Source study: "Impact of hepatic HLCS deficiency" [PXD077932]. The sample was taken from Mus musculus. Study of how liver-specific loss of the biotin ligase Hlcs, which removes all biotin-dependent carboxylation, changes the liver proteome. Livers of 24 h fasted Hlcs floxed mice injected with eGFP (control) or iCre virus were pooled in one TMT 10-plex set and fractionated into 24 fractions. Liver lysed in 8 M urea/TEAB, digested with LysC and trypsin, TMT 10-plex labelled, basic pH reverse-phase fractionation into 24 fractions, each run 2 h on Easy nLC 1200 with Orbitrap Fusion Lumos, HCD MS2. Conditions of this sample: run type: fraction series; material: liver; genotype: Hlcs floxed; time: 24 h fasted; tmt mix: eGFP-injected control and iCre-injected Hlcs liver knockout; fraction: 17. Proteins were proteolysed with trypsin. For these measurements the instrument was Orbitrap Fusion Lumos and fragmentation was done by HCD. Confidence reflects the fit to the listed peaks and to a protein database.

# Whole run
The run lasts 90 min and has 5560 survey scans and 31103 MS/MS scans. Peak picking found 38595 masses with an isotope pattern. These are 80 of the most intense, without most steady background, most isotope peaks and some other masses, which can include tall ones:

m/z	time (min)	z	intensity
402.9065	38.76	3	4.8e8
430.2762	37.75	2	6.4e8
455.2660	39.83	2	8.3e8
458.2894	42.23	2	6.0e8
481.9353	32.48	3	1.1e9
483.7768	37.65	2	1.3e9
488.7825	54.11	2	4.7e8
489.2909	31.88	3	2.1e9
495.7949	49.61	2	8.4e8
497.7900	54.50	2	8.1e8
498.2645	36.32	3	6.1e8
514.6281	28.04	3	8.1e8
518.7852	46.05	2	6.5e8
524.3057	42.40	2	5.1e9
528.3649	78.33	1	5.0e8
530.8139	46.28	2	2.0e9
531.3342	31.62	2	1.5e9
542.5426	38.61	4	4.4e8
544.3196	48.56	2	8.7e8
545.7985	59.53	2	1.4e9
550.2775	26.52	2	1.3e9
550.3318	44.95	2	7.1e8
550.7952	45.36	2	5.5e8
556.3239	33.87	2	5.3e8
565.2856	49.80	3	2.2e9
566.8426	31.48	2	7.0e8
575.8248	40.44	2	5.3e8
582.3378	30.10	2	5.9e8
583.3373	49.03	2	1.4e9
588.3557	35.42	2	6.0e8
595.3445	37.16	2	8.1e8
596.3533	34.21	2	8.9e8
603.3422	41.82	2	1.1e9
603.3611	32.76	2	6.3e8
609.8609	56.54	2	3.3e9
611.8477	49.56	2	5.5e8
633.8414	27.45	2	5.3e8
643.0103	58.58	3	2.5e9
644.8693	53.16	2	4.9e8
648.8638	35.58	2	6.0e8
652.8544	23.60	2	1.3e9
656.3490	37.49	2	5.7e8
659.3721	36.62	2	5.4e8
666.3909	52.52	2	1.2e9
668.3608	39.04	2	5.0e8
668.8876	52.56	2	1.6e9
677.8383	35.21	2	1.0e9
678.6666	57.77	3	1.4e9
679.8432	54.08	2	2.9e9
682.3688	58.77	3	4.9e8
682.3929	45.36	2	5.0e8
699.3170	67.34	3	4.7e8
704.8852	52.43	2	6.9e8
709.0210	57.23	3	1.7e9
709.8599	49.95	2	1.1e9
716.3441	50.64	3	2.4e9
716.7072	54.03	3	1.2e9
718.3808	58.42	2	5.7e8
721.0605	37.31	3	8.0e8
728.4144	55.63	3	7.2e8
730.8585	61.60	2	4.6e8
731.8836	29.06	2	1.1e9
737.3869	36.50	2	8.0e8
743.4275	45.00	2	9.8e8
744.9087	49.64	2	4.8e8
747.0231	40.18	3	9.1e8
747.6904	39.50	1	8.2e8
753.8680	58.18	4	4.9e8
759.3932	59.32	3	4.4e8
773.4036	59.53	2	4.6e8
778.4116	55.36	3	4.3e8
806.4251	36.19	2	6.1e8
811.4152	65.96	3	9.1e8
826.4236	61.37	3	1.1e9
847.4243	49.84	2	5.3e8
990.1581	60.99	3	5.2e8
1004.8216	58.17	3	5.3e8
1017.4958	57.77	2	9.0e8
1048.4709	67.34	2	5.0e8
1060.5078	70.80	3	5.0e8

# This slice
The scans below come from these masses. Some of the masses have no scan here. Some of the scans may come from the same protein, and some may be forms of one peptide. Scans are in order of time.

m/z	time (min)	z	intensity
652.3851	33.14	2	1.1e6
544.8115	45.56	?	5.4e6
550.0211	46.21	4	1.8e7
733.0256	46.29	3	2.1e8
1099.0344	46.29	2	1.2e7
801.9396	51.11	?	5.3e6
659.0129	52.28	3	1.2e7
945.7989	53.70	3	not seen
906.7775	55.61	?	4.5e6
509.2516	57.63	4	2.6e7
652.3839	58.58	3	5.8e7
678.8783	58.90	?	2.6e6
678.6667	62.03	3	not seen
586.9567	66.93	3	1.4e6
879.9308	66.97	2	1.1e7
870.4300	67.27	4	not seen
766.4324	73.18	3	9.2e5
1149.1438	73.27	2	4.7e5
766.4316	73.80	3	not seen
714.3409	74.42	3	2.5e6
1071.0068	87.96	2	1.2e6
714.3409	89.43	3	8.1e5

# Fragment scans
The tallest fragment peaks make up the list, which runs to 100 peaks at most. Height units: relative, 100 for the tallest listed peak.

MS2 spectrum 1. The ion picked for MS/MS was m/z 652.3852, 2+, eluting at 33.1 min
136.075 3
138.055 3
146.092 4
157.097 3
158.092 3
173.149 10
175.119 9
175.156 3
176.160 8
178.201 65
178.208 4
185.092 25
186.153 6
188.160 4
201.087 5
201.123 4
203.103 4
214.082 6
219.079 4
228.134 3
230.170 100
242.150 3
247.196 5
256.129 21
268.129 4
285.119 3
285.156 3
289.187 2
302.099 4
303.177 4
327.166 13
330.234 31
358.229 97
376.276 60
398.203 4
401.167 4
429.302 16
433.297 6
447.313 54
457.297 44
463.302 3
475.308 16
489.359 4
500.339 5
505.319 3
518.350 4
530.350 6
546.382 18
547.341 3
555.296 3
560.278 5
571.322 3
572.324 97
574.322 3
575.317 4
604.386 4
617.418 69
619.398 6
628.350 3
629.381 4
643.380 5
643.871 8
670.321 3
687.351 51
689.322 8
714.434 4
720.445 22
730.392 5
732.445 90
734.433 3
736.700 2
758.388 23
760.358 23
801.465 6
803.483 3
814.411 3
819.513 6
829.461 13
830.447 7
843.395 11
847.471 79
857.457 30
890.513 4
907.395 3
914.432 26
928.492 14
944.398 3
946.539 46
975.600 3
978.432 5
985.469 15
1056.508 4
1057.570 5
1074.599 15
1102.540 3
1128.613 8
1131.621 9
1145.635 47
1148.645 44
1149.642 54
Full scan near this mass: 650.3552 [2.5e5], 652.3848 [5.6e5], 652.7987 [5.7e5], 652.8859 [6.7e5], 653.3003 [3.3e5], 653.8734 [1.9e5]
ID: (tmt)-QVN(deam)DAVAK(tmt)
Match confidence: 0.99
What each peak is: 230.170 [tag ion], 572.324 [b3], 358.229 [b1], 732.445 [y5], 847.471 [y6], 617.418 [y4], 376.276 [y1], 447.313 [y2], 687.351 [b4], 946.539 [y7], 457.297 [b2], 330.234 [a1], 857.457 [b6], 758.388 [b5], 546.382 [y3], 429.302 [a2], 928.492 [b7], 829.461 [y6-H2O], 643.871 [precursor-NH3^2], 830.447 [y6-NH3], 643.380 [precursor-H2O^2], 730.392 [a5], 714.434 [y5-H2O], 302.099 [internal-N(deam)DA], 401.167 [internal-VN(deam)DA], 242.150 [internal-AVA], 555.296 [b3-NH3], 670.321 [b4-NH3]

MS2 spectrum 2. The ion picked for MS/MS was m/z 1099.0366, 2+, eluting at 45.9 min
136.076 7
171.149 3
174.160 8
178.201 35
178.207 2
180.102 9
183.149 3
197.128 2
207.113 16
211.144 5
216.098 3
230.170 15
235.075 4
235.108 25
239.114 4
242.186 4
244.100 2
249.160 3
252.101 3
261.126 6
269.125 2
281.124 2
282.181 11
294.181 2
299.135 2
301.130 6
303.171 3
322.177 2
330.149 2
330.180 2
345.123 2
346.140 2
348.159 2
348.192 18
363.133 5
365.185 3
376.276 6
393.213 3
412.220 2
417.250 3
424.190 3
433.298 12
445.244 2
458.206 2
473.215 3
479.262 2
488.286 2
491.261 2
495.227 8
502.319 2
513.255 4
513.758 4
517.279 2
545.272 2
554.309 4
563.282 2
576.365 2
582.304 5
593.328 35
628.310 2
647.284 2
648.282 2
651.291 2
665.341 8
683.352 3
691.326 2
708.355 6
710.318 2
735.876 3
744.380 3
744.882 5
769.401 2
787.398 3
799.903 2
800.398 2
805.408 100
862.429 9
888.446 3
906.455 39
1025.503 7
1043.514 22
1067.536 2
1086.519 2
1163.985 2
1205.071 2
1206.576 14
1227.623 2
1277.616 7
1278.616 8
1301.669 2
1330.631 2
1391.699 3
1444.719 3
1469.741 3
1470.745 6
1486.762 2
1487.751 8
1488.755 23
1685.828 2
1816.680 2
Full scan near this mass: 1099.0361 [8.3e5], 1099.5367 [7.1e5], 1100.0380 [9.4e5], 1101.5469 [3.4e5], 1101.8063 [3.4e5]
ID: AYLM(ox)SQPLAYHTPDC(cam)GK(tmt)
Match confidence: 0.99
What each peak is: 805.408 [y5], 906.455 [y6], 593.328 [y3], 235.108 [b2], 1043.514 [y7], 348.192 [b3], 207.113 [a2], 230.170 [tag ion], 1206.576 [y8], 433.298 [y2], 282.181 [internal-PLA], 1278.616 [y9 iso1], 1487.751 [y11], 495.227 [b4], 1025.503 [y7-H2O], 136.076 [imm Y], 1277.616 [y9], 301.130 [internal-YH], 708.355 [y4], 376.276 [y1], 261.126 [internal-LM(ox)], 1470.745 [y11-H2O iso1], 744.882 [y11^2 iso1], 211.144 [internal-PL], 582.304 [internal-PLAYH], 363.133 [internal-M(ox)SQ], 239.114 [internal-HT], 235.075 [internal-M(ox)S], 1469.741 [y11-H2O], 744.380 [y11^2], 183.149 [internal-PL-CO], 888.446 [y6-H2O], 683.352 [internal-PLAYHT], 787.398 [y5-H2O], 473.215 [internal-AYHT], 424.190 [internal-YLM(ox)], 216.098 [internal-SQ], 330.180 [b3-H2O], 1685.828 [y13-NH3], 330.149 [internal-LM(ox)S-H2O], 800.398 [y12-NH3^2 iso1], 1227.623 [b11-CH4SO], 345.123 [internal-M(ox)SQ-H2O], 445.244 [internal-PLAY], 799.903 [y12-NH3^2], 710.318 [b6], 348.159 [internal-LM(ox)S], 691.326 [y4-NH3]

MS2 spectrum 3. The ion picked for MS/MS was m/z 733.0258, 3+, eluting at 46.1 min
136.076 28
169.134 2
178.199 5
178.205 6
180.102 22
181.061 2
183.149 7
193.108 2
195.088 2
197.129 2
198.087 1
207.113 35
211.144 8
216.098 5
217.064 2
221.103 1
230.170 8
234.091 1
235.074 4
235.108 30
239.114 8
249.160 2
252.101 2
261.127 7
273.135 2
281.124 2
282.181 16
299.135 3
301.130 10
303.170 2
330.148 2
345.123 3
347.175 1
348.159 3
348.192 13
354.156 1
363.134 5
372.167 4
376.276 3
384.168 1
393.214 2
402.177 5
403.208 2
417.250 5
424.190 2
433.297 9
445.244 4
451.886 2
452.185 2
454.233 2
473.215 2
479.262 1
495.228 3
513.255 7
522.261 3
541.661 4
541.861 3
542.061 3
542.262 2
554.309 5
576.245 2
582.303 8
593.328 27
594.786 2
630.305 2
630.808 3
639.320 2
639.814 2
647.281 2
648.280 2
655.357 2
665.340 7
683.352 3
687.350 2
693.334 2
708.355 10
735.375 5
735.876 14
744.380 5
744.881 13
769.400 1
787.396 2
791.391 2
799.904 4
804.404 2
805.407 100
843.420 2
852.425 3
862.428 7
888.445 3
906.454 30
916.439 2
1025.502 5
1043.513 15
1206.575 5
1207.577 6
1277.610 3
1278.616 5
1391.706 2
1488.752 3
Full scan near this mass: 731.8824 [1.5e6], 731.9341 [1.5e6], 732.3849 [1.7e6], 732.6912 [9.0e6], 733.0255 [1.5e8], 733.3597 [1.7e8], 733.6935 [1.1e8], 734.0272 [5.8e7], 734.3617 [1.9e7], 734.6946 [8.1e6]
Same neutral mass as scan 2, at another charge and at about the same time. The peaks in common include scan 2's y3, y4, y5, y6, y7, y8, y9 and y11^2.
ID: AYLM(ox)SQPLAYHTPDC(cam)GK(tmt)
Match confidence: 0.99
What each peak is: 805.407 [y5], 207.113 [a2], 906.454 [y6], 235.108 [b2], 136.076 [imm Y], 593.328 [y3], 282.181 [internal-PLA], 1043.513 [y7], 348.192 [b3], 708.355 [y4], 301.130 [internal-YH], 433.297 [y2], 239.114 [internal-HT], 230.170 [tag ion], 211.144 [internal-PL], 582.303 [internal-PLAYH], 513.255 [y7-H2O^2], 261.127 [internal-LM(ox)], 183.149 [internal-PL-CO], 1207.577 [y8 iso1], 1025.502 [y7-H2O], 1206.575 [y8], 216.098 [internal-SQ], 744.380 [y11^2], 735.375 [y11-H2O^2], 402.177 [internal-YHT], 363.134 [internal-M(ox)SQ], 445.244 [internal-PLAY], 235.074 [internal-M(ox)S], 372.167 [internal-AYH], 376.276 [y1], 683.352 [internal-PLAYHT], 522.261 [y7^2], 495.228 [b4], 1277.610 [y9], 345.123 [internal-M(ox)SQ-H2O], 348.159 [internal-LM(ox)S], 888.445 [y6-H2O], 273.135 [internal-YH-CO], 403.208 [y5^2], 916.439 [y14-H2O^2], 330.148 [internal-LM(ox)S-H2O], 424.190 [internal-YLM(ox)], 473.215 [internal-AYHT], 217.064 [internal-M(ox)S-H2O], 630.305 [y9-H2O^2], 594.786 [y8-H2O^2], 787.396 [y5-H2O], 198.087 [internal-SQ-H2O], 221.103 [internal-HT-H2O], 384.168 [internal-YHT-H2O]

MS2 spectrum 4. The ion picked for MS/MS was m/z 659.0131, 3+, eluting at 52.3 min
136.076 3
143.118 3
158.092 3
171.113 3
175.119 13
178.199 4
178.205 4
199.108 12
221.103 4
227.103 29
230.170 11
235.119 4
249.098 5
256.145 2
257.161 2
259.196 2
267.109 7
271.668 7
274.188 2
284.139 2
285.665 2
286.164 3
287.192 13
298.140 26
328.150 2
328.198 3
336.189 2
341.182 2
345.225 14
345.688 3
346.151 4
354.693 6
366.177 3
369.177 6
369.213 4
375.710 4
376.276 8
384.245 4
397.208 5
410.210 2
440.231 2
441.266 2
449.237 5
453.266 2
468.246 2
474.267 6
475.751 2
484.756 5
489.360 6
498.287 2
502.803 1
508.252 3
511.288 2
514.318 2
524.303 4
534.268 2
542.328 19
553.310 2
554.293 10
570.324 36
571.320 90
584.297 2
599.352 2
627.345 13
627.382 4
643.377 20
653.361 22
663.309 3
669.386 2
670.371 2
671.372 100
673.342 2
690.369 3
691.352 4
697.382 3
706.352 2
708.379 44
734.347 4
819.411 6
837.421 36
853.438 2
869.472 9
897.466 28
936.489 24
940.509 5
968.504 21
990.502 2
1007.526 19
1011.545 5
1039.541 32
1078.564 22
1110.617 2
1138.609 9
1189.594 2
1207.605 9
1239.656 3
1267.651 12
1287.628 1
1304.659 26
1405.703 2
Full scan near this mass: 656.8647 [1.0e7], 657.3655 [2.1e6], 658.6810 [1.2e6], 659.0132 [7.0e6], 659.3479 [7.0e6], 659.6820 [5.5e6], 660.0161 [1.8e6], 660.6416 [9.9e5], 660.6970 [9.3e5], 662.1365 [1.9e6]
ID: (tmt)-GPWTPEAAVEHPEAVR
Match confidence: 0.99
What each peak is: 671.372 [b4], 571.320 [y5], 708.379 [y6], 570.324 [b3], 837.421 [y7], 1039.541 [b8], 227.103 [internal-PE], 897.466 [b6], 298.140 [internal-PEA], 1304.659 [y12], 936.489 [y8], 653.361 [b4-H2O], 1078.564 [y10], 968.504 [b7], 643.377 [a4], 1007.526 [y9], 542.328 [a3], 345.225 [y3], 287.192 [b1], 175.119 [y1], 1267.651 [b10], 199.108 [internal-TP], 230.170 [tag ion], 554.293 [y5-NH3], 1138.609 [b9], 1207.605 [y11], 869.472 [a6], 267.109 [internal-EH], 369.177 [internal-PEAA], 819.411 [y7-H2O], 354.693 [y6^2], 474.267 [y4], 940.509 [a7], 1011.545 [a8], 397.208 [internal-PEAV], 249.098 [internal-EH-H2O], 235.119 [internal-HP], 691.352 [y6-NH3], 384.245 [b2], 286.164 [y5^2], 366.177 [internal-VEH], 328.198 [y3-NH3], 143.118 [internal-AV-CO], 345.688 [y6-H2O^2], 158.092 [y1-NH3], 1239.656 [a10], 171.113 [internal-AV], 690.369 [y6-H2O], 1189.594 [y11-H2O], 553.310 [y5-H2O], 284.139 [internal-PW], 1110.617 [a9], 1405.703 [y13], 274.188 [y2], 328.150 [internal-TPE], 990.502 [y9-NH3], 468.246 [internal-PEAAV], 410.210 [y7-H2O^2], 256.145 [internal-PW-CO], 259.196 [a1], 257.161 [y2-NH3], 1287.628 [y12-NH3]

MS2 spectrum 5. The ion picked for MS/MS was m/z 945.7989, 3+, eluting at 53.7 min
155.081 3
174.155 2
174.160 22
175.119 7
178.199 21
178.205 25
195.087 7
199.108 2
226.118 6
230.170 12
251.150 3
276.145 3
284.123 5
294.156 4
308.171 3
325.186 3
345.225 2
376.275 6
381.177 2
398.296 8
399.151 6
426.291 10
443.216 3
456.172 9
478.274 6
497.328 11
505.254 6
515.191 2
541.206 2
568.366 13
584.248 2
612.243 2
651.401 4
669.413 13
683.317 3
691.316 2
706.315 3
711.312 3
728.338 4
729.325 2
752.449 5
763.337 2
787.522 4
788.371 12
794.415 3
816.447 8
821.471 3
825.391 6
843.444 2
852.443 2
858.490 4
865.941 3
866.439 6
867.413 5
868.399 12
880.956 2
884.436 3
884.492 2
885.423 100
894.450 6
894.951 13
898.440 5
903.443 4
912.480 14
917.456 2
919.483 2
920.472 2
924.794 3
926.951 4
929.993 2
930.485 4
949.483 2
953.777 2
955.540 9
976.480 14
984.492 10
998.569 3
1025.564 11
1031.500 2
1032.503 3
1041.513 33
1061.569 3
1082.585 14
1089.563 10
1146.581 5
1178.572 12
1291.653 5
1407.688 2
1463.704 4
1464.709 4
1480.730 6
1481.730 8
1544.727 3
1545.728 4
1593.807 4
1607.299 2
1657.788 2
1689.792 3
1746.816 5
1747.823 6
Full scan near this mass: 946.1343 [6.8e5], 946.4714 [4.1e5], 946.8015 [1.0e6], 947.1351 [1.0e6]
ID: (tmt)-PVAATM(ox)C(cam)IGPEGDLHGVPPGEC(cam)AVR
Match confidence: 0.99
What each peak is: 885.423 [y8], 1041.513 [y10], 912.480 [b7-CH4SO], 976.480 [b7], 1082.585 [b9-CH4SO], 669.413 [b5], 568.366 [b4], 868.399 [y8-NH3], 1178.572 [y11], 788.371 [y7], 230.170 [tag ion], 497.328 [b3], 1025.564 [b8-CH4SO], 426.291 [b2], 1089.563 [b8], 984.492 [y9], 1481.730 [b13-CH4SO iso1], 398.296 [a2], 816.447 [b6], 175.119 [y1], 195.087 [internal-HG], 505.254 [y4], 1480.730 [b13-CH4SO], 399.151 [internal-PEGD], 1747.823 [y17 iso1], 752.449 [b6-CH4SO], 284.123 [internal-GPE], 1146.581 [b9], 1746.816 [y17], 1291.653 [y12], 867.413 [y8-H2O], 294.156 [internal-HGV], 651.401 [b5-H2O], 1464.709 [y14 iso1], 1593.807 [b14-CH4SO], 1463.704 [y14], 1545.728 [b13 iso1], 1544.727 [b13], 1061.569 [a8], 443.216 [y8^2], 251.150 [internal-LH], 308.171 [internal-LHG], 1689.792 [y16], 155.081 [internal-GP], 345.225 [y3], 515.191 [internal-PGEC(cam)A], 612.243 [internal-PPGEC(cam)A], 381.177 [internal-PPGE], 691.316 [y6], 541.206 [internal-PPGEC(cam)]

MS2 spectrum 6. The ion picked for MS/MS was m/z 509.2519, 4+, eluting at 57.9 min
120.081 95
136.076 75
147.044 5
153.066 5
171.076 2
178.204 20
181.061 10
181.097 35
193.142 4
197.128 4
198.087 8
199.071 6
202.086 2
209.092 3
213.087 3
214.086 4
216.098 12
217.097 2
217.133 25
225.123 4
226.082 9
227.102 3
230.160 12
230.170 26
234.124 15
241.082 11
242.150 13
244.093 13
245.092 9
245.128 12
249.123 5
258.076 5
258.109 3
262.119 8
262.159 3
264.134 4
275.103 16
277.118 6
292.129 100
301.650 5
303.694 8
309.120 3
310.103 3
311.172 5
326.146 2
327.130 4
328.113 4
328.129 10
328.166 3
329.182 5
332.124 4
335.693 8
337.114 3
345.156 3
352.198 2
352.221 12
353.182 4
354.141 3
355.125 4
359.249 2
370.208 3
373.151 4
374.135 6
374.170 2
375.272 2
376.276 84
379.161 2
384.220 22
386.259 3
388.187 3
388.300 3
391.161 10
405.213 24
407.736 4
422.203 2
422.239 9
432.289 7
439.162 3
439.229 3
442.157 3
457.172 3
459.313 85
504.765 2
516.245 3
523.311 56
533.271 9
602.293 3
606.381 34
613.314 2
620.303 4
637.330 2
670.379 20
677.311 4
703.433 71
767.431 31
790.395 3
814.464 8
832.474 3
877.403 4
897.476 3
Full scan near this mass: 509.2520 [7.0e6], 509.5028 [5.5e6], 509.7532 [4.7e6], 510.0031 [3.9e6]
ID: YQLQSQENFEPFM(ox)K(tmt)
Match confidence: 0.99
What each peak is: 292.129 [b2], 120.081 [imm F], 459.313 [y2-CH4SO], 376.276 [y1], 136.076 [imm Y], 703.433 [y4-CH4SO], 523.311 [y2], 606.381 [y3-CH4SO], 767.431 [y4], 230.170 [tag ion], 217.133 [internal-PF-CO], 405.213 [b3], 384.220 [y4^2], 670.379 [y3], 275.103 [b2-NH3], 234.124 [internal-NF-CO], 244.093 [internal-EN], 242.150 [internal-QL], 352.221 [y4-CH4SO^2], 230.160 [y2-CH4SO^2], 216.098 [internal-QS], 245.128 [internal-PF], 391.161 [internal-ENF], 226.082 [internal-EN-H2O], 533.271 [b4], 303.694 [y3-CH4SO^2], 198.087 [internal-QS-H2O], 262.119 [internal-NF], 335.693 [y3^2], 277.118 [internal-FE], 249.123 [internal-FE-CO], 311.172 [internal-LQS-H2O], 329.182 [internal-LQS], 373.151 [internal-ENF-H2O], 620.303 [b5], 877.403 [b7], 264.134 [a2], 370.208 [internal-QLQ], 832.474 [y5-CH4SO], 388.187 [b3-NH3], 602.293 [b5-H2O], 262.159 [y2^2], 516.245 [b4-NH3], 209.092 [internal-EP-H2O], 258.109 [internal-QE], 227.102 [internal-EP], 359.249 [y1-NH3], 374.170 [internal-FEP]

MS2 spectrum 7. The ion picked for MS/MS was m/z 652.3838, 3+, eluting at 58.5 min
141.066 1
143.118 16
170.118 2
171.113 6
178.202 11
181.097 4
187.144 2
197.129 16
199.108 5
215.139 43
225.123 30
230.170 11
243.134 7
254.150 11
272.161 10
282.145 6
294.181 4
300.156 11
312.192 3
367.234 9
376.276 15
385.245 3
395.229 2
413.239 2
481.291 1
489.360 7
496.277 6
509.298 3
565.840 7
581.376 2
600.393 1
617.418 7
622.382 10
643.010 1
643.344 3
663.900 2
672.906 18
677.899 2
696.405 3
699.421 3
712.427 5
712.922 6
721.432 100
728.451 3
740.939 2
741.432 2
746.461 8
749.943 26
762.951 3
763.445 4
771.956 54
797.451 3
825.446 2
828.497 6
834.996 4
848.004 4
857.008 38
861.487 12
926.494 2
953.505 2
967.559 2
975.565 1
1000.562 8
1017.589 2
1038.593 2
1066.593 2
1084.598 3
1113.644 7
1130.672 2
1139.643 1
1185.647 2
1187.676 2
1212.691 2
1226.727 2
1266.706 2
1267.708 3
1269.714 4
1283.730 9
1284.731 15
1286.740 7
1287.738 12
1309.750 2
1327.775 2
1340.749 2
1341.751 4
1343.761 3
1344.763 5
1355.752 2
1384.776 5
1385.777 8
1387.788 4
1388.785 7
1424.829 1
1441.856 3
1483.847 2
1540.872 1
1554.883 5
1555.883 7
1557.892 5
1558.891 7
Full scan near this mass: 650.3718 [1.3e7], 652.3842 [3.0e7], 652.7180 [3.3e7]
ID: ELGITPTIIRDEQLK(tmt)
Match confidence: 0.99
What each peak is: 721.432 [y10^2], 771.956 [y11^2], 215.139 [a2], 857.008 [y13^2], 225.123 [b2-H2O], 672.906 [y9^2], 143.118 [internal-LG-CO], 376.276 [y1], 861.487 [y5], 230.170 [tag ion], 300.156 [b3], 622.382 [y8^2], 272.161 [a3], 1000.562 [y6-NH3], 746.461 [y4], 617.418 [y3], 1113.644 [y7-NH3], 565.840 [y7^2], 489.360 [y2], 243.134 [b2], 712.922 [y10-NH3^2], 171.113 [internal-LG], 496.277 [b5-H2O], 828.497 [y12^2], 282.145 [b3-H2O], 712.427 [y10-H2O^2], 199.108 [internal-TP], 294.181 [internal-ITP-H2O], 181.097 [internal-TP-H2O], 763.445 [y11-NH3^2], 848.004 [y13-H2O^2], 385.245 [a4], 762.951 [y11-H2O^2], 1441.856 [y10], 312.192 [internal-ITP], 509.298 [y6^2], 696.405 [internal-PTIIRD], 728.451 [y4-H2O], 395.229 [b4-H2O], 1017.589 [y6], 663.900 [y9-H2O^2], 1327.775 [y9-NH3], 1226.727 [y8-NH3], 1130.672 [y7], 413.239 [b4], 581.376 [internal-PTIIR], 1424.829 [y10-NH3], 600.393 [y3-NH3]

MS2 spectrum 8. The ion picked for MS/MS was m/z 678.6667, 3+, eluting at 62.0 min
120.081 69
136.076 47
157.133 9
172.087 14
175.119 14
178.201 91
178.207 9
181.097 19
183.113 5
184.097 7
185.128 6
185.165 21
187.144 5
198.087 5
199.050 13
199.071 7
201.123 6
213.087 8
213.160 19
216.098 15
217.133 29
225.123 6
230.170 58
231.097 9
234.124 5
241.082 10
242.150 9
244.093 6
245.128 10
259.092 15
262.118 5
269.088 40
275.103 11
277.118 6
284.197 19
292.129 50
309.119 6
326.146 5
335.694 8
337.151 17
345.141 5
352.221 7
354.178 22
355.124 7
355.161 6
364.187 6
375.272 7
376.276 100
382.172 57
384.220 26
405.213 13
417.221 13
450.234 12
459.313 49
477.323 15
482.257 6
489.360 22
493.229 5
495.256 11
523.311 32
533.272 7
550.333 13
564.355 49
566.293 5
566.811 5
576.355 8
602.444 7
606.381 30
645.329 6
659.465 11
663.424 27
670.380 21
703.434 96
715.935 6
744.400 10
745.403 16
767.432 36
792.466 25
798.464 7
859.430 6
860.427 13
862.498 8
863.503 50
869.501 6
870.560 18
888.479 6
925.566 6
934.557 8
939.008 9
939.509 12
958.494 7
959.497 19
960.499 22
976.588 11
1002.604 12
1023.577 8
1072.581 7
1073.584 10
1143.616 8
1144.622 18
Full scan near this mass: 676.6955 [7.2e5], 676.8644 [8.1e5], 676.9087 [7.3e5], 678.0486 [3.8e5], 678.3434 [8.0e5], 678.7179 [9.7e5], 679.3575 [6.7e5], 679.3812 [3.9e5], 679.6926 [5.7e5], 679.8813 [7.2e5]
Same neutral mass as scan 6, at another charge, but 4 min later. Recurring here: scan 6's b3, b4, y1, y2, y3, y3^2, y4 and y4^2.
ID: YQLQSQENFEPFM(ox)K(tmt)
Match confidence: 0.99
What each peak is: 376.276 [y1], 703.434 [y4-CH4SO], 120.081 [imm F], 230.170 [tag ion], 292.129 [b2], 459.313 [y2-CH4SO], 136.076 [imm Y], 767.432 [y4], 523.311 [y2], 606.381 [y3-CH4SO], 384.220 [y4^2], 670.380 [y3], 405.213 [b3], 275.103 [b2-NH3], 335.694 [y3^2], 533.272 [b4], 352.221 [y4-CH4SO^2], 345.141 [internal-SQE]

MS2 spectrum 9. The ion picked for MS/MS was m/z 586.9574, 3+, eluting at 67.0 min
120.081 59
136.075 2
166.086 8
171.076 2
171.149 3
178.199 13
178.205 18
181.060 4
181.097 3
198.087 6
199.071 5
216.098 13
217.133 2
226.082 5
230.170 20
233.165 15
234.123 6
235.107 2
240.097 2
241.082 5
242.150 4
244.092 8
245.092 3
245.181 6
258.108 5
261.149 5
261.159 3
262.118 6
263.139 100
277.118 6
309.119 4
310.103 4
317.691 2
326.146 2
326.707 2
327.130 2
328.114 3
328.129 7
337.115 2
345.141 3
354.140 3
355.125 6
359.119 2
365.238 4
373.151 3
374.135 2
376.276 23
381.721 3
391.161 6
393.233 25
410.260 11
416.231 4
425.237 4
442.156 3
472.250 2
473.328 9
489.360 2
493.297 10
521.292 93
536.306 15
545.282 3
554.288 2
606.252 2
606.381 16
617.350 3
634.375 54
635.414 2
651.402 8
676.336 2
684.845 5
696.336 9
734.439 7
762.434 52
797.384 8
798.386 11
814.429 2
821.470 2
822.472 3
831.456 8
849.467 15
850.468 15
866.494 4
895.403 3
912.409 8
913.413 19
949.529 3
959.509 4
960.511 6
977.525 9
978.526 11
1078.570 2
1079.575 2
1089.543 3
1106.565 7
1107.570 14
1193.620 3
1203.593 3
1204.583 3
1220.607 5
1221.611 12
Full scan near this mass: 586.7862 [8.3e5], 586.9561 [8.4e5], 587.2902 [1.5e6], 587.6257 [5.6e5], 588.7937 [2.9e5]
ID: (tmt)-YQLQSQENFEPF
Match confidence: 0.99
What each peak is: 263.139 [y2], 521.292 [b2], 120.081 [imm F], 634.375 [b3], 762.434 [b4], 393.233 [b1], 230.170 [tag ion], 606.381 [a3], 850.468 [b5 iso1], 849.467 [b5], 216.098 [internal-QS], 978.526 [b6 iso1], 493.297 [a2], 977.525 [b6], 831.456 [b5-H2O], 166.086 [y1], 244.092 [internal-EN], 734.439 [a4], 1106.565 [b7], 262.118 [internal-NF], 234.123 [internal-NF-CO], 198.087 [internal-QS-H2O], 391.161 [internal-ENF], 277.118 [internal-FE], 226.082 [internal-EN-H2O], 258.108 [internal-QE], 1220.607 [b8], 365.238 [a1], 242.150 [internal-QL], 959.509 [b6-H2O], 373.151 [internal-ENF-H2O], 617.350 [b3-NH3], 345.141 [internal-SQE], 949.529 [a6], 1089.543 [b7-NH3], 1203.593 [b8-NH3], 327.130 [internal-SQE-H2O], 821.470 [a5], 136.075 [imm Y], 1079.575 [a7 iso1], 240.097 [internal-QE-H2O], 1078.570 [a7]

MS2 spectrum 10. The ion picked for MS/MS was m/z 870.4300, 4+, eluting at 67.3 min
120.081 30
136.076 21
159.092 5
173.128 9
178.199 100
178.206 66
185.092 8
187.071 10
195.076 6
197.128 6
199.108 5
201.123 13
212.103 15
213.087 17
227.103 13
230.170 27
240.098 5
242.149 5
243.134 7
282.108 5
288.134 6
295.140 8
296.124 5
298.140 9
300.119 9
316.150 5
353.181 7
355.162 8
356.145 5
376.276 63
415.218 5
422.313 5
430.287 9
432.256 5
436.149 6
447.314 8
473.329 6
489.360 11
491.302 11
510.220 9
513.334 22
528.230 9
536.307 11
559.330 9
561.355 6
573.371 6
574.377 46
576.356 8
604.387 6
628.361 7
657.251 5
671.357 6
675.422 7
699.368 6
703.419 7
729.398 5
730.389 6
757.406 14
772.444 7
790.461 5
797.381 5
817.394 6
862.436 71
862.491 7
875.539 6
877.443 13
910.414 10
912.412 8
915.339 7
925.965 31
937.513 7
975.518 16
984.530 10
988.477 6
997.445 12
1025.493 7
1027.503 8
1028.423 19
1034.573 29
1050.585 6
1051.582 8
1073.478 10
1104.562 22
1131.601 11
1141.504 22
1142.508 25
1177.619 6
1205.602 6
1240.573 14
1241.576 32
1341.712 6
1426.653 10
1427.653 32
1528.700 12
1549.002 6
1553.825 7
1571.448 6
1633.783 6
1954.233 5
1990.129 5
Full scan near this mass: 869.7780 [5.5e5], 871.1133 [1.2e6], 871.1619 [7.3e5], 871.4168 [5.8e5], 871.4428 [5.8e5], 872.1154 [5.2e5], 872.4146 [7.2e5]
ID: (tmt)-SIETSDLETPDSIDINC(cam)EVFNIEDHK(tmt)
Match confidence: 0.99
What each peak is: 862.436 [b6], 376.276 [y1], 120.081 [imm F], 230.170 [tag ion], 1104.562 [b8], 513.334 [y2], 975.518 [b7], 757.406 [y4], 1131.601 [y7], 984.530 [y6], 300.119 [internal-PDS], 430.287 [b2], 559.330 [b3], 528.230 [internal-PDSID], 298.140 [internal-SDL-H2O], 628.361 [y3], 671.357 [y9-H2O^2], 1633.783 [y11], 1177.619 [a9], 1205.602 [b9], 817.394 [y11^2], 1341.712 [y9-H2O], 282.108 [internal-PDS-H2O], 729.398 [b5-H2O], 316.150 [internal-SDL]

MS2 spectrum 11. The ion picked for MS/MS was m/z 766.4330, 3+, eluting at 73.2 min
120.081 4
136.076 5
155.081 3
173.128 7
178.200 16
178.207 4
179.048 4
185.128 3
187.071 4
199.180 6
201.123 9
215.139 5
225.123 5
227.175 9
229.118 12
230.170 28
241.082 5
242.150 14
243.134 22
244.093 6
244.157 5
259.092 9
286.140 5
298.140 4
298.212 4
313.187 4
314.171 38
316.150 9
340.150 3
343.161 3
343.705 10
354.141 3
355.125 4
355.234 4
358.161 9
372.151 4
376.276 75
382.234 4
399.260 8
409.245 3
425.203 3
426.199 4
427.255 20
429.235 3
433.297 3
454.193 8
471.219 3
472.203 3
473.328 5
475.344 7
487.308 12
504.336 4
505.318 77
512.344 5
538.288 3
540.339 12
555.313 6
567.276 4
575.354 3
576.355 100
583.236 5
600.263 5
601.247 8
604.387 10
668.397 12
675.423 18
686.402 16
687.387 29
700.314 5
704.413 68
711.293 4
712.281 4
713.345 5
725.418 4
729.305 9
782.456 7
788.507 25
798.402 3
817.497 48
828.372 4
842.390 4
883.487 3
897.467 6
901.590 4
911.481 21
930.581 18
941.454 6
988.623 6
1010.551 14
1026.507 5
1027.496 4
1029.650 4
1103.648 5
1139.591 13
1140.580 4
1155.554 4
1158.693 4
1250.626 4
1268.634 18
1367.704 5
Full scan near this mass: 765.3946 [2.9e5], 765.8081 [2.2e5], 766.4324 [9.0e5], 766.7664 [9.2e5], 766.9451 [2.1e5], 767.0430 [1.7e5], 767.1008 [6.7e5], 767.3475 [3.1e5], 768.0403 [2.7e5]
ID: LEALLQGGEVEEVILQAEK(tmt)
Match confidence: 0.99
What each peak is: 576.355 [y3], 505.318 [y2], 376.276 [y1], 704.413 [y4], 817.497 [y5], 314.171 [b3], 687.387 [y4-NH3], 230.170 [tag ion], 243.134 [b2], 911.481 [b9], 427.255 [b4], 930.581 [y6], 1268.634 [b12], 686.402 [y4-H2O], 1010.551 [b10], 242.150 [internal-LQ], 1139.591 [b11], 668.397 [b6], 540.339 [b5], 487.308 [y2-H2O], 229.118 [internal-EV], 343.705 [y4-H2O^2], 358.161 [internal-EVE], 227.175 [internal-LL], 201.123 [internal-EV-CO], 259.092 [internal-EE], 399.260 [a4], 244.093 [internal-GGE], 199.180 [internal-LL-CO], 286.140 [internal-GEV], 244.157 [y2-H2O^2], 215.139 [a2], 241.082 [internal-EE-H2O], 1367.704 [b13], 225.123 [b2-H2O], 512.344 [a5], 1250.626 [b12-H2O], 313.187 [internal-LQA], 1029.650 [y7], 187.071 [internal-GE], 298.212 [internal-ALL], 725.418 [b7], 355.234 [internal-LLQ], 1158.693 [y8], 372.151 [internal-QGGE], 185.128 [internal-AL], 340.150 [internal-EVE-H2O], 883.487 [a9], 343.161 [internal-GGEV]

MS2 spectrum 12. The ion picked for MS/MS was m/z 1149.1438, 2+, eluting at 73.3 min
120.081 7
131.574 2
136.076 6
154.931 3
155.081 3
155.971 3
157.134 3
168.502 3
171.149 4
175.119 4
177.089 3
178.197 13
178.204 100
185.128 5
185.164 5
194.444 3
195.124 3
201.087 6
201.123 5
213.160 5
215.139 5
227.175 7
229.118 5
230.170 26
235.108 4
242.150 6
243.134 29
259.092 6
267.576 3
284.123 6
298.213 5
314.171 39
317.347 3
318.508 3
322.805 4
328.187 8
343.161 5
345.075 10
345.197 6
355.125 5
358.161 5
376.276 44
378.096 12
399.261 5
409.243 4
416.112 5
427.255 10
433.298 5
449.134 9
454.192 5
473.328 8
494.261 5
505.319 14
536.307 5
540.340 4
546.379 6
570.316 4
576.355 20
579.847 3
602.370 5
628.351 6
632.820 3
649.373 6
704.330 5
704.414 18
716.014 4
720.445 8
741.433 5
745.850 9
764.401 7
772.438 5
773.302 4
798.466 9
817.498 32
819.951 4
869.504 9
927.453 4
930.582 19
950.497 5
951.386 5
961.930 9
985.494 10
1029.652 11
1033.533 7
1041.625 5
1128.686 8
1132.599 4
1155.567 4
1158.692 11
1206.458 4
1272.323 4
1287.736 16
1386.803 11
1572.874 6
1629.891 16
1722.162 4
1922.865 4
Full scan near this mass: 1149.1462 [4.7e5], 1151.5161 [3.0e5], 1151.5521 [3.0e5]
The same neutral mass as scan 11, at another charge and at about the same time. Recurring here: that scan's y1, y2, y3, y4, y5, y6, y7 and y8.
ID: LEALLQGGEVEEVILQAEK(tmt)
Match confidence: 0.99
What each peak is: 376.276 [y1], 314.171 [b3], 817.498 [y5], 243.134 [b2], 230.170 [tag ion], 576.355 [y3], 930.582 [y6], 704.414 [y4], 1287.736 [y9], 1629.891 [y13], 505.319 [y2], 1386.803 [y10], 1158.692 [y8], 1029.652 [y7], 427.255 [b4], 1572.874 [y12], 358.161 [internal-EVE], 298.213 [internal-ALL], 343.161 [internal-GGEV], 215.139 [a2], 399.261 [a4], 409.243 [b4-H2O], 540.340 [b5]

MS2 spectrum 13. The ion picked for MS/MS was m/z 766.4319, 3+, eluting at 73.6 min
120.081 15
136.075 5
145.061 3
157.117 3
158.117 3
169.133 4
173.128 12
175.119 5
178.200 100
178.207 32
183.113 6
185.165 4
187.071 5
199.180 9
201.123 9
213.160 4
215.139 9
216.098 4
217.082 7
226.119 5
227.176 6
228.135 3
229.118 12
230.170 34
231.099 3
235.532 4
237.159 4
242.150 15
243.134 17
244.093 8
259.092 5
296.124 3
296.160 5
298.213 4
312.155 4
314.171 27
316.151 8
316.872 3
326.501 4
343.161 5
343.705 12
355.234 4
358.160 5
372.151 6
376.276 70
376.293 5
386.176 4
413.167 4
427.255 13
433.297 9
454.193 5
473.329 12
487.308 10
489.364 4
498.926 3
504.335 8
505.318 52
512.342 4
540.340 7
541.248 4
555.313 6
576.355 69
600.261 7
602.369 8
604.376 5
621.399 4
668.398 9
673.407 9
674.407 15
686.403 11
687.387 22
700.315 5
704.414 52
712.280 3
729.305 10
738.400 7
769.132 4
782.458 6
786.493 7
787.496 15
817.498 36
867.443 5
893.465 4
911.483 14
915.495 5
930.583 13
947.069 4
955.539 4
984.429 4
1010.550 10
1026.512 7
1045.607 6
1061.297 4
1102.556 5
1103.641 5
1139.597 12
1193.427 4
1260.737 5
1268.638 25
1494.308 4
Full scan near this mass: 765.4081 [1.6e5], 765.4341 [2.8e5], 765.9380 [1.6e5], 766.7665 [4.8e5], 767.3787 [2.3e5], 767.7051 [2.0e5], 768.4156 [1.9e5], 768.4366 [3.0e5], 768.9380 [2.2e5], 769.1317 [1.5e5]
Same neutral mass as scan 12, at another charge and at about the same time. The peaks in common include that scan's b4, b5, y1, y2, y3, y4, y5 and y6.
ID: LEALLQGGEVEEVILQAEK(tmt)
Match confidence: 0.99
What each peak is: 376.276 [y1], 576.355 [y3], 505.318 [y2], 704.414 [y4], 817.498 [y5], 230.170 [tag ion], 314.171 [b3], 1268.638 [b12], 687.387 [y4-NH3], 243.134 [b2], 242.150 [internal-LQ], 911.483 [b9], 930.583 [y6], 427.255 [b4], 1139.597 [b11], 229.118 [internal-EV], 343.705 [y4-H2O^2], 686.403 [y4-H2O], 487.308 [y2-H2O], 1010.550 [b10], 199.180 [internal-LL-CO], 215.139 [a2], 201.123 [internal-EV-CO], 668.398 [b6], 244.093 [internal-GGE], 540.340 [b5], 227.176 [internal-LL], 372.151 [internal-QGGE], 296.160 [b3-H2O], 259.092 [internal-EE], 358.160 [internal-EVE], 187.071 [internal-GE], 343.161 [internal-GGEV], 355.234 [internal-LLQ], 298.213 [internal-ALL], 893.465 [b9-H2O], 185.165 [internal-VI-CO], 213.160 [internal-VI], 512.342 [a5], 231.099 [internal-EE-CO]

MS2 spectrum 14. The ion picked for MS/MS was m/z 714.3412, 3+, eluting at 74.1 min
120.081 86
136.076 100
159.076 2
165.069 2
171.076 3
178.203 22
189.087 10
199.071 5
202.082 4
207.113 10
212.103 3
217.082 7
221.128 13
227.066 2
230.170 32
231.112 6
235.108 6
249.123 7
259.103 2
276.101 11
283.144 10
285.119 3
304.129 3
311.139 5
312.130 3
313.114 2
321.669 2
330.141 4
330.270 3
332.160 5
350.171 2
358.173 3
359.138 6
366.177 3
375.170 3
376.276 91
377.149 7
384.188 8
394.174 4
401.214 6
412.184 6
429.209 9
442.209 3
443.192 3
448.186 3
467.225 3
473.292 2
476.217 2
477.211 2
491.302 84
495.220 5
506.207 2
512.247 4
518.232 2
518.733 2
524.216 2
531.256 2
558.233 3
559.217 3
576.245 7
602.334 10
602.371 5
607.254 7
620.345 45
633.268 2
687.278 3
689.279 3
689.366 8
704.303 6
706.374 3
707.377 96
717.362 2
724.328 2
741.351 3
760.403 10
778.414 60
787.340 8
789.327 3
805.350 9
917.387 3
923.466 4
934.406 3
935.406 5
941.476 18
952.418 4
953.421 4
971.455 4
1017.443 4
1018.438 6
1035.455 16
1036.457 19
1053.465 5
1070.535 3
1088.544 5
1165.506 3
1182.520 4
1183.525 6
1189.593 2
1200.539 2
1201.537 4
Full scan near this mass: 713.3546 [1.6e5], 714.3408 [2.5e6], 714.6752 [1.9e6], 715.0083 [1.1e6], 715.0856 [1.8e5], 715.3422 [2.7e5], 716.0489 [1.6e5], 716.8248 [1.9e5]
ID: AGSNVM(ox)QTFTFYASEDK(tmt)
Match confidence: 0.99
What each peak is: 136.076 [imm Y], 707.377 [y4], 376.276 [y1], 120.081 [imm F], 491.302 [y2], 778.414 [y5], 620.345 [y3], 230.170 [tag ion], 1036.457 [b10-H2O iso1], 941.476 [y6], 1035.455 [b10-H2O], 221.128 [internal-TF-CO], 276.101 [internal-M(ox)Q], 760.403 [y5-H2O], 207.113 [internal-YA-CO], 283.144 [internal-FY-CO], 602.334 [y3-H2O], 189.087 [internal-SE-CO], 429.209 [b5], 805.350 [b8], 689.366 [y4-H2O], 787.340 [b8-H2O], 249.123 [internal-TF], 576.245 [b6], 217.082 [internal-SE], 377.149 [internal-M(ox)QT], 359.138 [internal-M(ox)QT-H2O], 412.184 [b5-NH3], 231.112 [internal-TF-H2O], 704.303 [b7], 1183.525 [b11-H2O iso1], 401.214 [a5], 235.108 [internal-YA], 1053.465 [b10], 332.160 [internal-TFT-H2O], 1088.544 [y7], 311.139 [internal-FY], 199.071 [internal-SE-H2O], 1182.520 [b11-H2O], 923.466 [y6-H2O], 330.141 [b4], 512.247 [b6-CH4SO], 953.421 [b9 iso1], 202.082 [internal-SN], 1201.537 [b11 iso1], 952.418 [b9], 934.406 [b9-H2O], 312.130 [b4-H2O], 1070.535 [y7-H2O], 687.278 [b7-NH3], 559.217 [b6-NH3], 375.170 [internal-VM(ox)Q], 358.173 [internal-GSNV], 448.186 [internal-SNVM(ox)], 558.233 [b6-H2O], 741.351 [b8-CH4SO], 313.114 [b4-NH3], 1200.539 [b11], 473.292 [y2-H2O], 259.103 [internal-GSN], 524.216 [internal-M(ox)QTF], 476.217 [internal-VM(ox)QT], 1189.593 [y8], 159.076 [internal-AS], 350.171 [internal-TFT]

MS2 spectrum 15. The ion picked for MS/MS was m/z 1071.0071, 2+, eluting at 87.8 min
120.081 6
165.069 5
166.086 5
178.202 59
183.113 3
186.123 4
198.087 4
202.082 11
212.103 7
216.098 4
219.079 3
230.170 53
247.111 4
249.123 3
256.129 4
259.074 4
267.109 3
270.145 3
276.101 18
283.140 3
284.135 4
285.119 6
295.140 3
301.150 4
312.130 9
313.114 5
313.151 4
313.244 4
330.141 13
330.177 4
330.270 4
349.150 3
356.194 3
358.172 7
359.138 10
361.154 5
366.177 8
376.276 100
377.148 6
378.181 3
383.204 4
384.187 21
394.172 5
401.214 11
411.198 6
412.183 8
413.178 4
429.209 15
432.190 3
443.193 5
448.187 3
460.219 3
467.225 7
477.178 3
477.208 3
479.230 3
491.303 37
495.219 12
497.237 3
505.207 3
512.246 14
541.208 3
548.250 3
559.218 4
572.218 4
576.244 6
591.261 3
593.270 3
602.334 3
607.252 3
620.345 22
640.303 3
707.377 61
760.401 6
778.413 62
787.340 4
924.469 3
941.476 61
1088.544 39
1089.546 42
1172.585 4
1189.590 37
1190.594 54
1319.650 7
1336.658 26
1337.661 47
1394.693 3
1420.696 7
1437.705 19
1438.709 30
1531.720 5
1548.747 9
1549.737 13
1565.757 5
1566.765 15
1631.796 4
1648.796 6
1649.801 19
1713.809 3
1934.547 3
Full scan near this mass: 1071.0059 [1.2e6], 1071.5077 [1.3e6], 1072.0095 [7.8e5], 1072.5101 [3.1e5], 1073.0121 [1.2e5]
The same neutral mass as scan 14, in a different charge state, but 14 min later. The peaks in common include scan 14's y1, y2, y3, y4, y5, y6, y7 and y8.
ID: AGSNVM(ox)QTFTFYASEDK(tmt)
Match confidence: 0.99
What each peak is: 376.276 [y1], 778.413 [y5], 707.377 [y4], 941.476 [y6], 1190.594 [y8 iso1], 230.170 [tag ion], 1089.546 [y7 iso1], 1088.544 [y7], 491.303 [y2], 1189.590 [y8], 1438.709 [y10 iso1], 1336.658 [y9], 620.345 [y3], 1437.705 [y10], 276.101 [internal-M(ox)Q], 429.209 [b5], 512.246 [b6-CH4SO], 330.141 [b4], 202.082 [internal-SN], 401.214 [a5], 359.138 [internal-M(ox)QT-H2O], 1548.747 [y11-NH3], 312.130 [b4-H2O], 412.183 [b5-NH3], 358.172 [internal-GSNV], 377.148 [internal-M(ox)QT], 1648.796 [y12-CH4SO], 411.198 [b5-H2O], 760.401 [y5-H2O], 120.081 [imm F], 576.244 [b6], 1565.757 [y11], 361.154 [internal-NVM(ox)], 313.114 [b4-NH3], 247.111 [internal-VM(ox)], 559.218 [b6-NH3], 301.150 [internal-SNV], 216.098 [b3], 787.340 [b8-H2O], 198.087 [b3-H2O], 640.303 [b7-CH4SO], 249.123 [internal-TF], 548.250 [a6], 283.140 [internal-SNV-H2O], 602.334 [y3-H2O], 497.237 [internal-TFTF], 448.187 [internal-SNVM(ox)]

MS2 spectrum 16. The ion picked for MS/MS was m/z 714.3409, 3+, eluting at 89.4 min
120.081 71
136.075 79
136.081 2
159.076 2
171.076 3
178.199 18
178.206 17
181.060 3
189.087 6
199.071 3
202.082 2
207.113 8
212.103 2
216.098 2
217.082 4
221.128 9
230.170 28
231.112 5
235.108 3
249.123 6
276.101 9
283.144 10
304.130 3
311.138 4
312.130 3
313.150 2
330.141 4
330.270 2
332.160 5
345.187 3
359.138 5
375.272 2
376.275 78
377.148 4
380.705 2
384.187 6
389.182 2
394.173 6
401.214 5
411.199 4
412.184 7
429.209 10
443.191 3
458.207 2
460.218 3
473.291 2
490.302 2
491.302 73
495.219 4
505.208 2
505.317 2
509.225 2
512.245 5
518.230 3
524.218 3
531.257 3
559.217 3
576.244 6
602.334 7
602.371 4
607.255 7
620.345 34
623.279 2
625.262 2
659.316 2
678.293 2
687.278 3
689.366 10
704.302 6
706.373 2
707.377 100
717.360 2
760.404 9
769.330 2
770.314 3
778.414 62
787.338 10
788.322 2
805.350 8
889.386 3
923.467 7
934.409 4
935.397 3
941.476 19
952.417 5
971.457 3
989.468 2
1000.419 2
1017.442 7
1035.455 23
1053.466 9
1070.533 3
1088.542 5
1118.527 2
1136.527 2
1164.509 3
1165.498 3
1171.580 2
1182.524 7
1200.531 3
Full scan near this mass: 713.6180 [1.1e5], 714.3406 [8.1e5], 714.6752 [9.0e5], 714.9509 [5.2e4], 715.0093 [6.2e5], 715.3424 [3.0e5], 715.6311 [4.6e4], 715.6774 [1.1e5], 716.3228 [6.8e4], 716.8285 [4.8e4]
The same precursor as scan 14, but 15 min later. The peaks in common include that scan's b11, y1, y2, y3, y4, y5, y6 and y7.
ID: AGSNVM(ox)QTFTFYASEDK(tmt)
Match confidence: 0.99
What each peak is: 707.377 [y4], 136.075 [imm Y], 376.275 [y1], 491.302 [y2], 120.081 [imm F], 778.414 [y5], 620.345 [y3], 230.170 [tag ion], 1035.455 [b10-H2O], 941.476 [y6], 689.366 [y4-H2O], 787.338 [b8-H2O], 283.144 [internal-FY-CO], 429.209 [b5], 276.101 [internal-M(ox)Q], 221.128 [internal-TF-CO], 760.404 [y5-H2O], 1053.466 [b10], 207.113 [internal-YA-CO], 805.350 [b8], 1182.524 [b11-H2O], 602.334 [y3-H2O], 923.467 [y6-H2O], 412.184 [b5-NH3], 189.087 [internal-SE-CO], 249.123 [internal-TF], 576.244 [b6], 704.302 [b7], 359.138 [internal-M(ox)QT-H2O], 231.112 [internal-TF-H2O], 401.214 [a5], 952.417 [b9], 512.245 [b6-CH4SO], 1088.542 [y7], 377.148 [internal-M(ox)QT], 330.141 [b4], 217.082 [internal-SE], 934.409 [b9-H2O], 411.199 [b5-H2O], 311.138 [internal-FY], 199.071 [internal-SE-H2O], 345.187 [y4-H2O^2], 687.278 [b7-NH3], 235.108 [internal-YA], 1200.531 [b11], 559.217 [b6-NH3], 524.218 [internal-M(ox)QTF], 935.397 [b9-NH3], 312.130 [b4-H2O], 1070.533 [y7-H2O], 788.322 [b8-NH3], 159.076 [internal-AS], 202.082 [internal-SN], 216.098 [b3], 380.705 [y5-H2O^2], 989.468 [b10-CH4SO], 1171.580 [y8-H2O], 473.291 [y2-H2O]

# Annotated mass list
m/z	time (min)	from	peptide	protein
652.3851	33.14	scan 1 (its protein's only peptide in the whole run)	(tmt)-QVN(deam)DAVAK(tmt)	Aldh5a1 (rests on one peptide)
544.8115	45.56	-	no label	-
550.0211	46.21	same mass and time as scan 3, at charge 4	AYLM(ox)SQPLAYHTPDC(cam)GK(tmt)	Bhmt
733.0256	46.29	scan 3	AYLM(ox)SQPLAYHTPDC(cam)GK(tmt)	Bhmt
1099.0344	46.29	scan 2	AYLM(ox)SQPLAYHTPDC(cam)GK(tmt)	Bhmt
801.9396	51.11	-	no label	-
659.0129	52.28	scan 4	(tmt)-GPWTPEAAVEHPEAVR	Bhmt
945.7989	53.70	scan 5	(tmt)-PVAATM(ox)C(cam)IGPEGDLHGVPPGEC(cam)AVR	Bhmt
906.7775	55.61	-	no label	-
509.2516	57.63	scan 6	YQLQSQENFEPFM(ox)K(tmt)	Fabp1
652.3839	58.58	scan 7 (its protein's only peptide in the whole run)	ELGITPTIIRDEQLK(tmt)	Npepl1 (rests on one peptide)
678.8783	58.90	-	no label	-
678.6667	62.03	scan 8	YQLQSQENFEPFM(ox)K(tmt)	Fabp1
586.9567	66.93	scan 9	(tmt)-YQLQSQENFEPF	Fabp1
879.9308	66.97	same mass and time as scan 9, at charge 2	(tmt)-YQLQSQENFEPF	Fabp1
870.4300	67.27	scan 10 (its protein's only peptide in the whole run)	(tmt)-SIETSDLETPDSIDINC(cam)EVFNIEDHK(tmt)	Hrg (rests on one peptide)
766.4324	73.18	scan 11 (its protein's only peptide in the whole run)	LEALLQGGEVEEVILQAEK(tmt)	Ndufa5 (rests on one peptide)
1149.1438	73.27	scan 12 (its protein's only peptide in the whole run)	LEALLQGGEVEEVILQAEK(tmt)	Ndufa5 (rests on one peptide)
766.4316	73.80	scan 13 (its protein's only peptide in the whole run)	LEALLQGGEVEEVILQAEK(tmt)	Ndufa5 (rests on one peptide)
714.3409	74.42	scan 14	AGSNVM(ox)QTFTFYASEDK(tmt)	Bhmt
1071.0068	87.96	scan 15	AGSNVM(ox)QTFTFYASEDK(tmt)	Bhmt
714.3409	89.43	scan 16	AGSNVM(ox)QTFTFYASEDK(tmt)	Bhmt

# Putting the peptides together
- Scans 2, 3, 4, 5, 14, 15 and 16: 4 peptides of Betaine--homocysteine S-methyltransferase 1 (Bhmt, O35490). These scans cover residues 42-57, 66-82, 180-204 and 242-258 of its 407 residues.
- Scans 6, 8 and 9: 2 peptides of Fatty acid-binding protein, liver (Fabp1, P12710). These scans cover residues 7-20 of its 127 residues.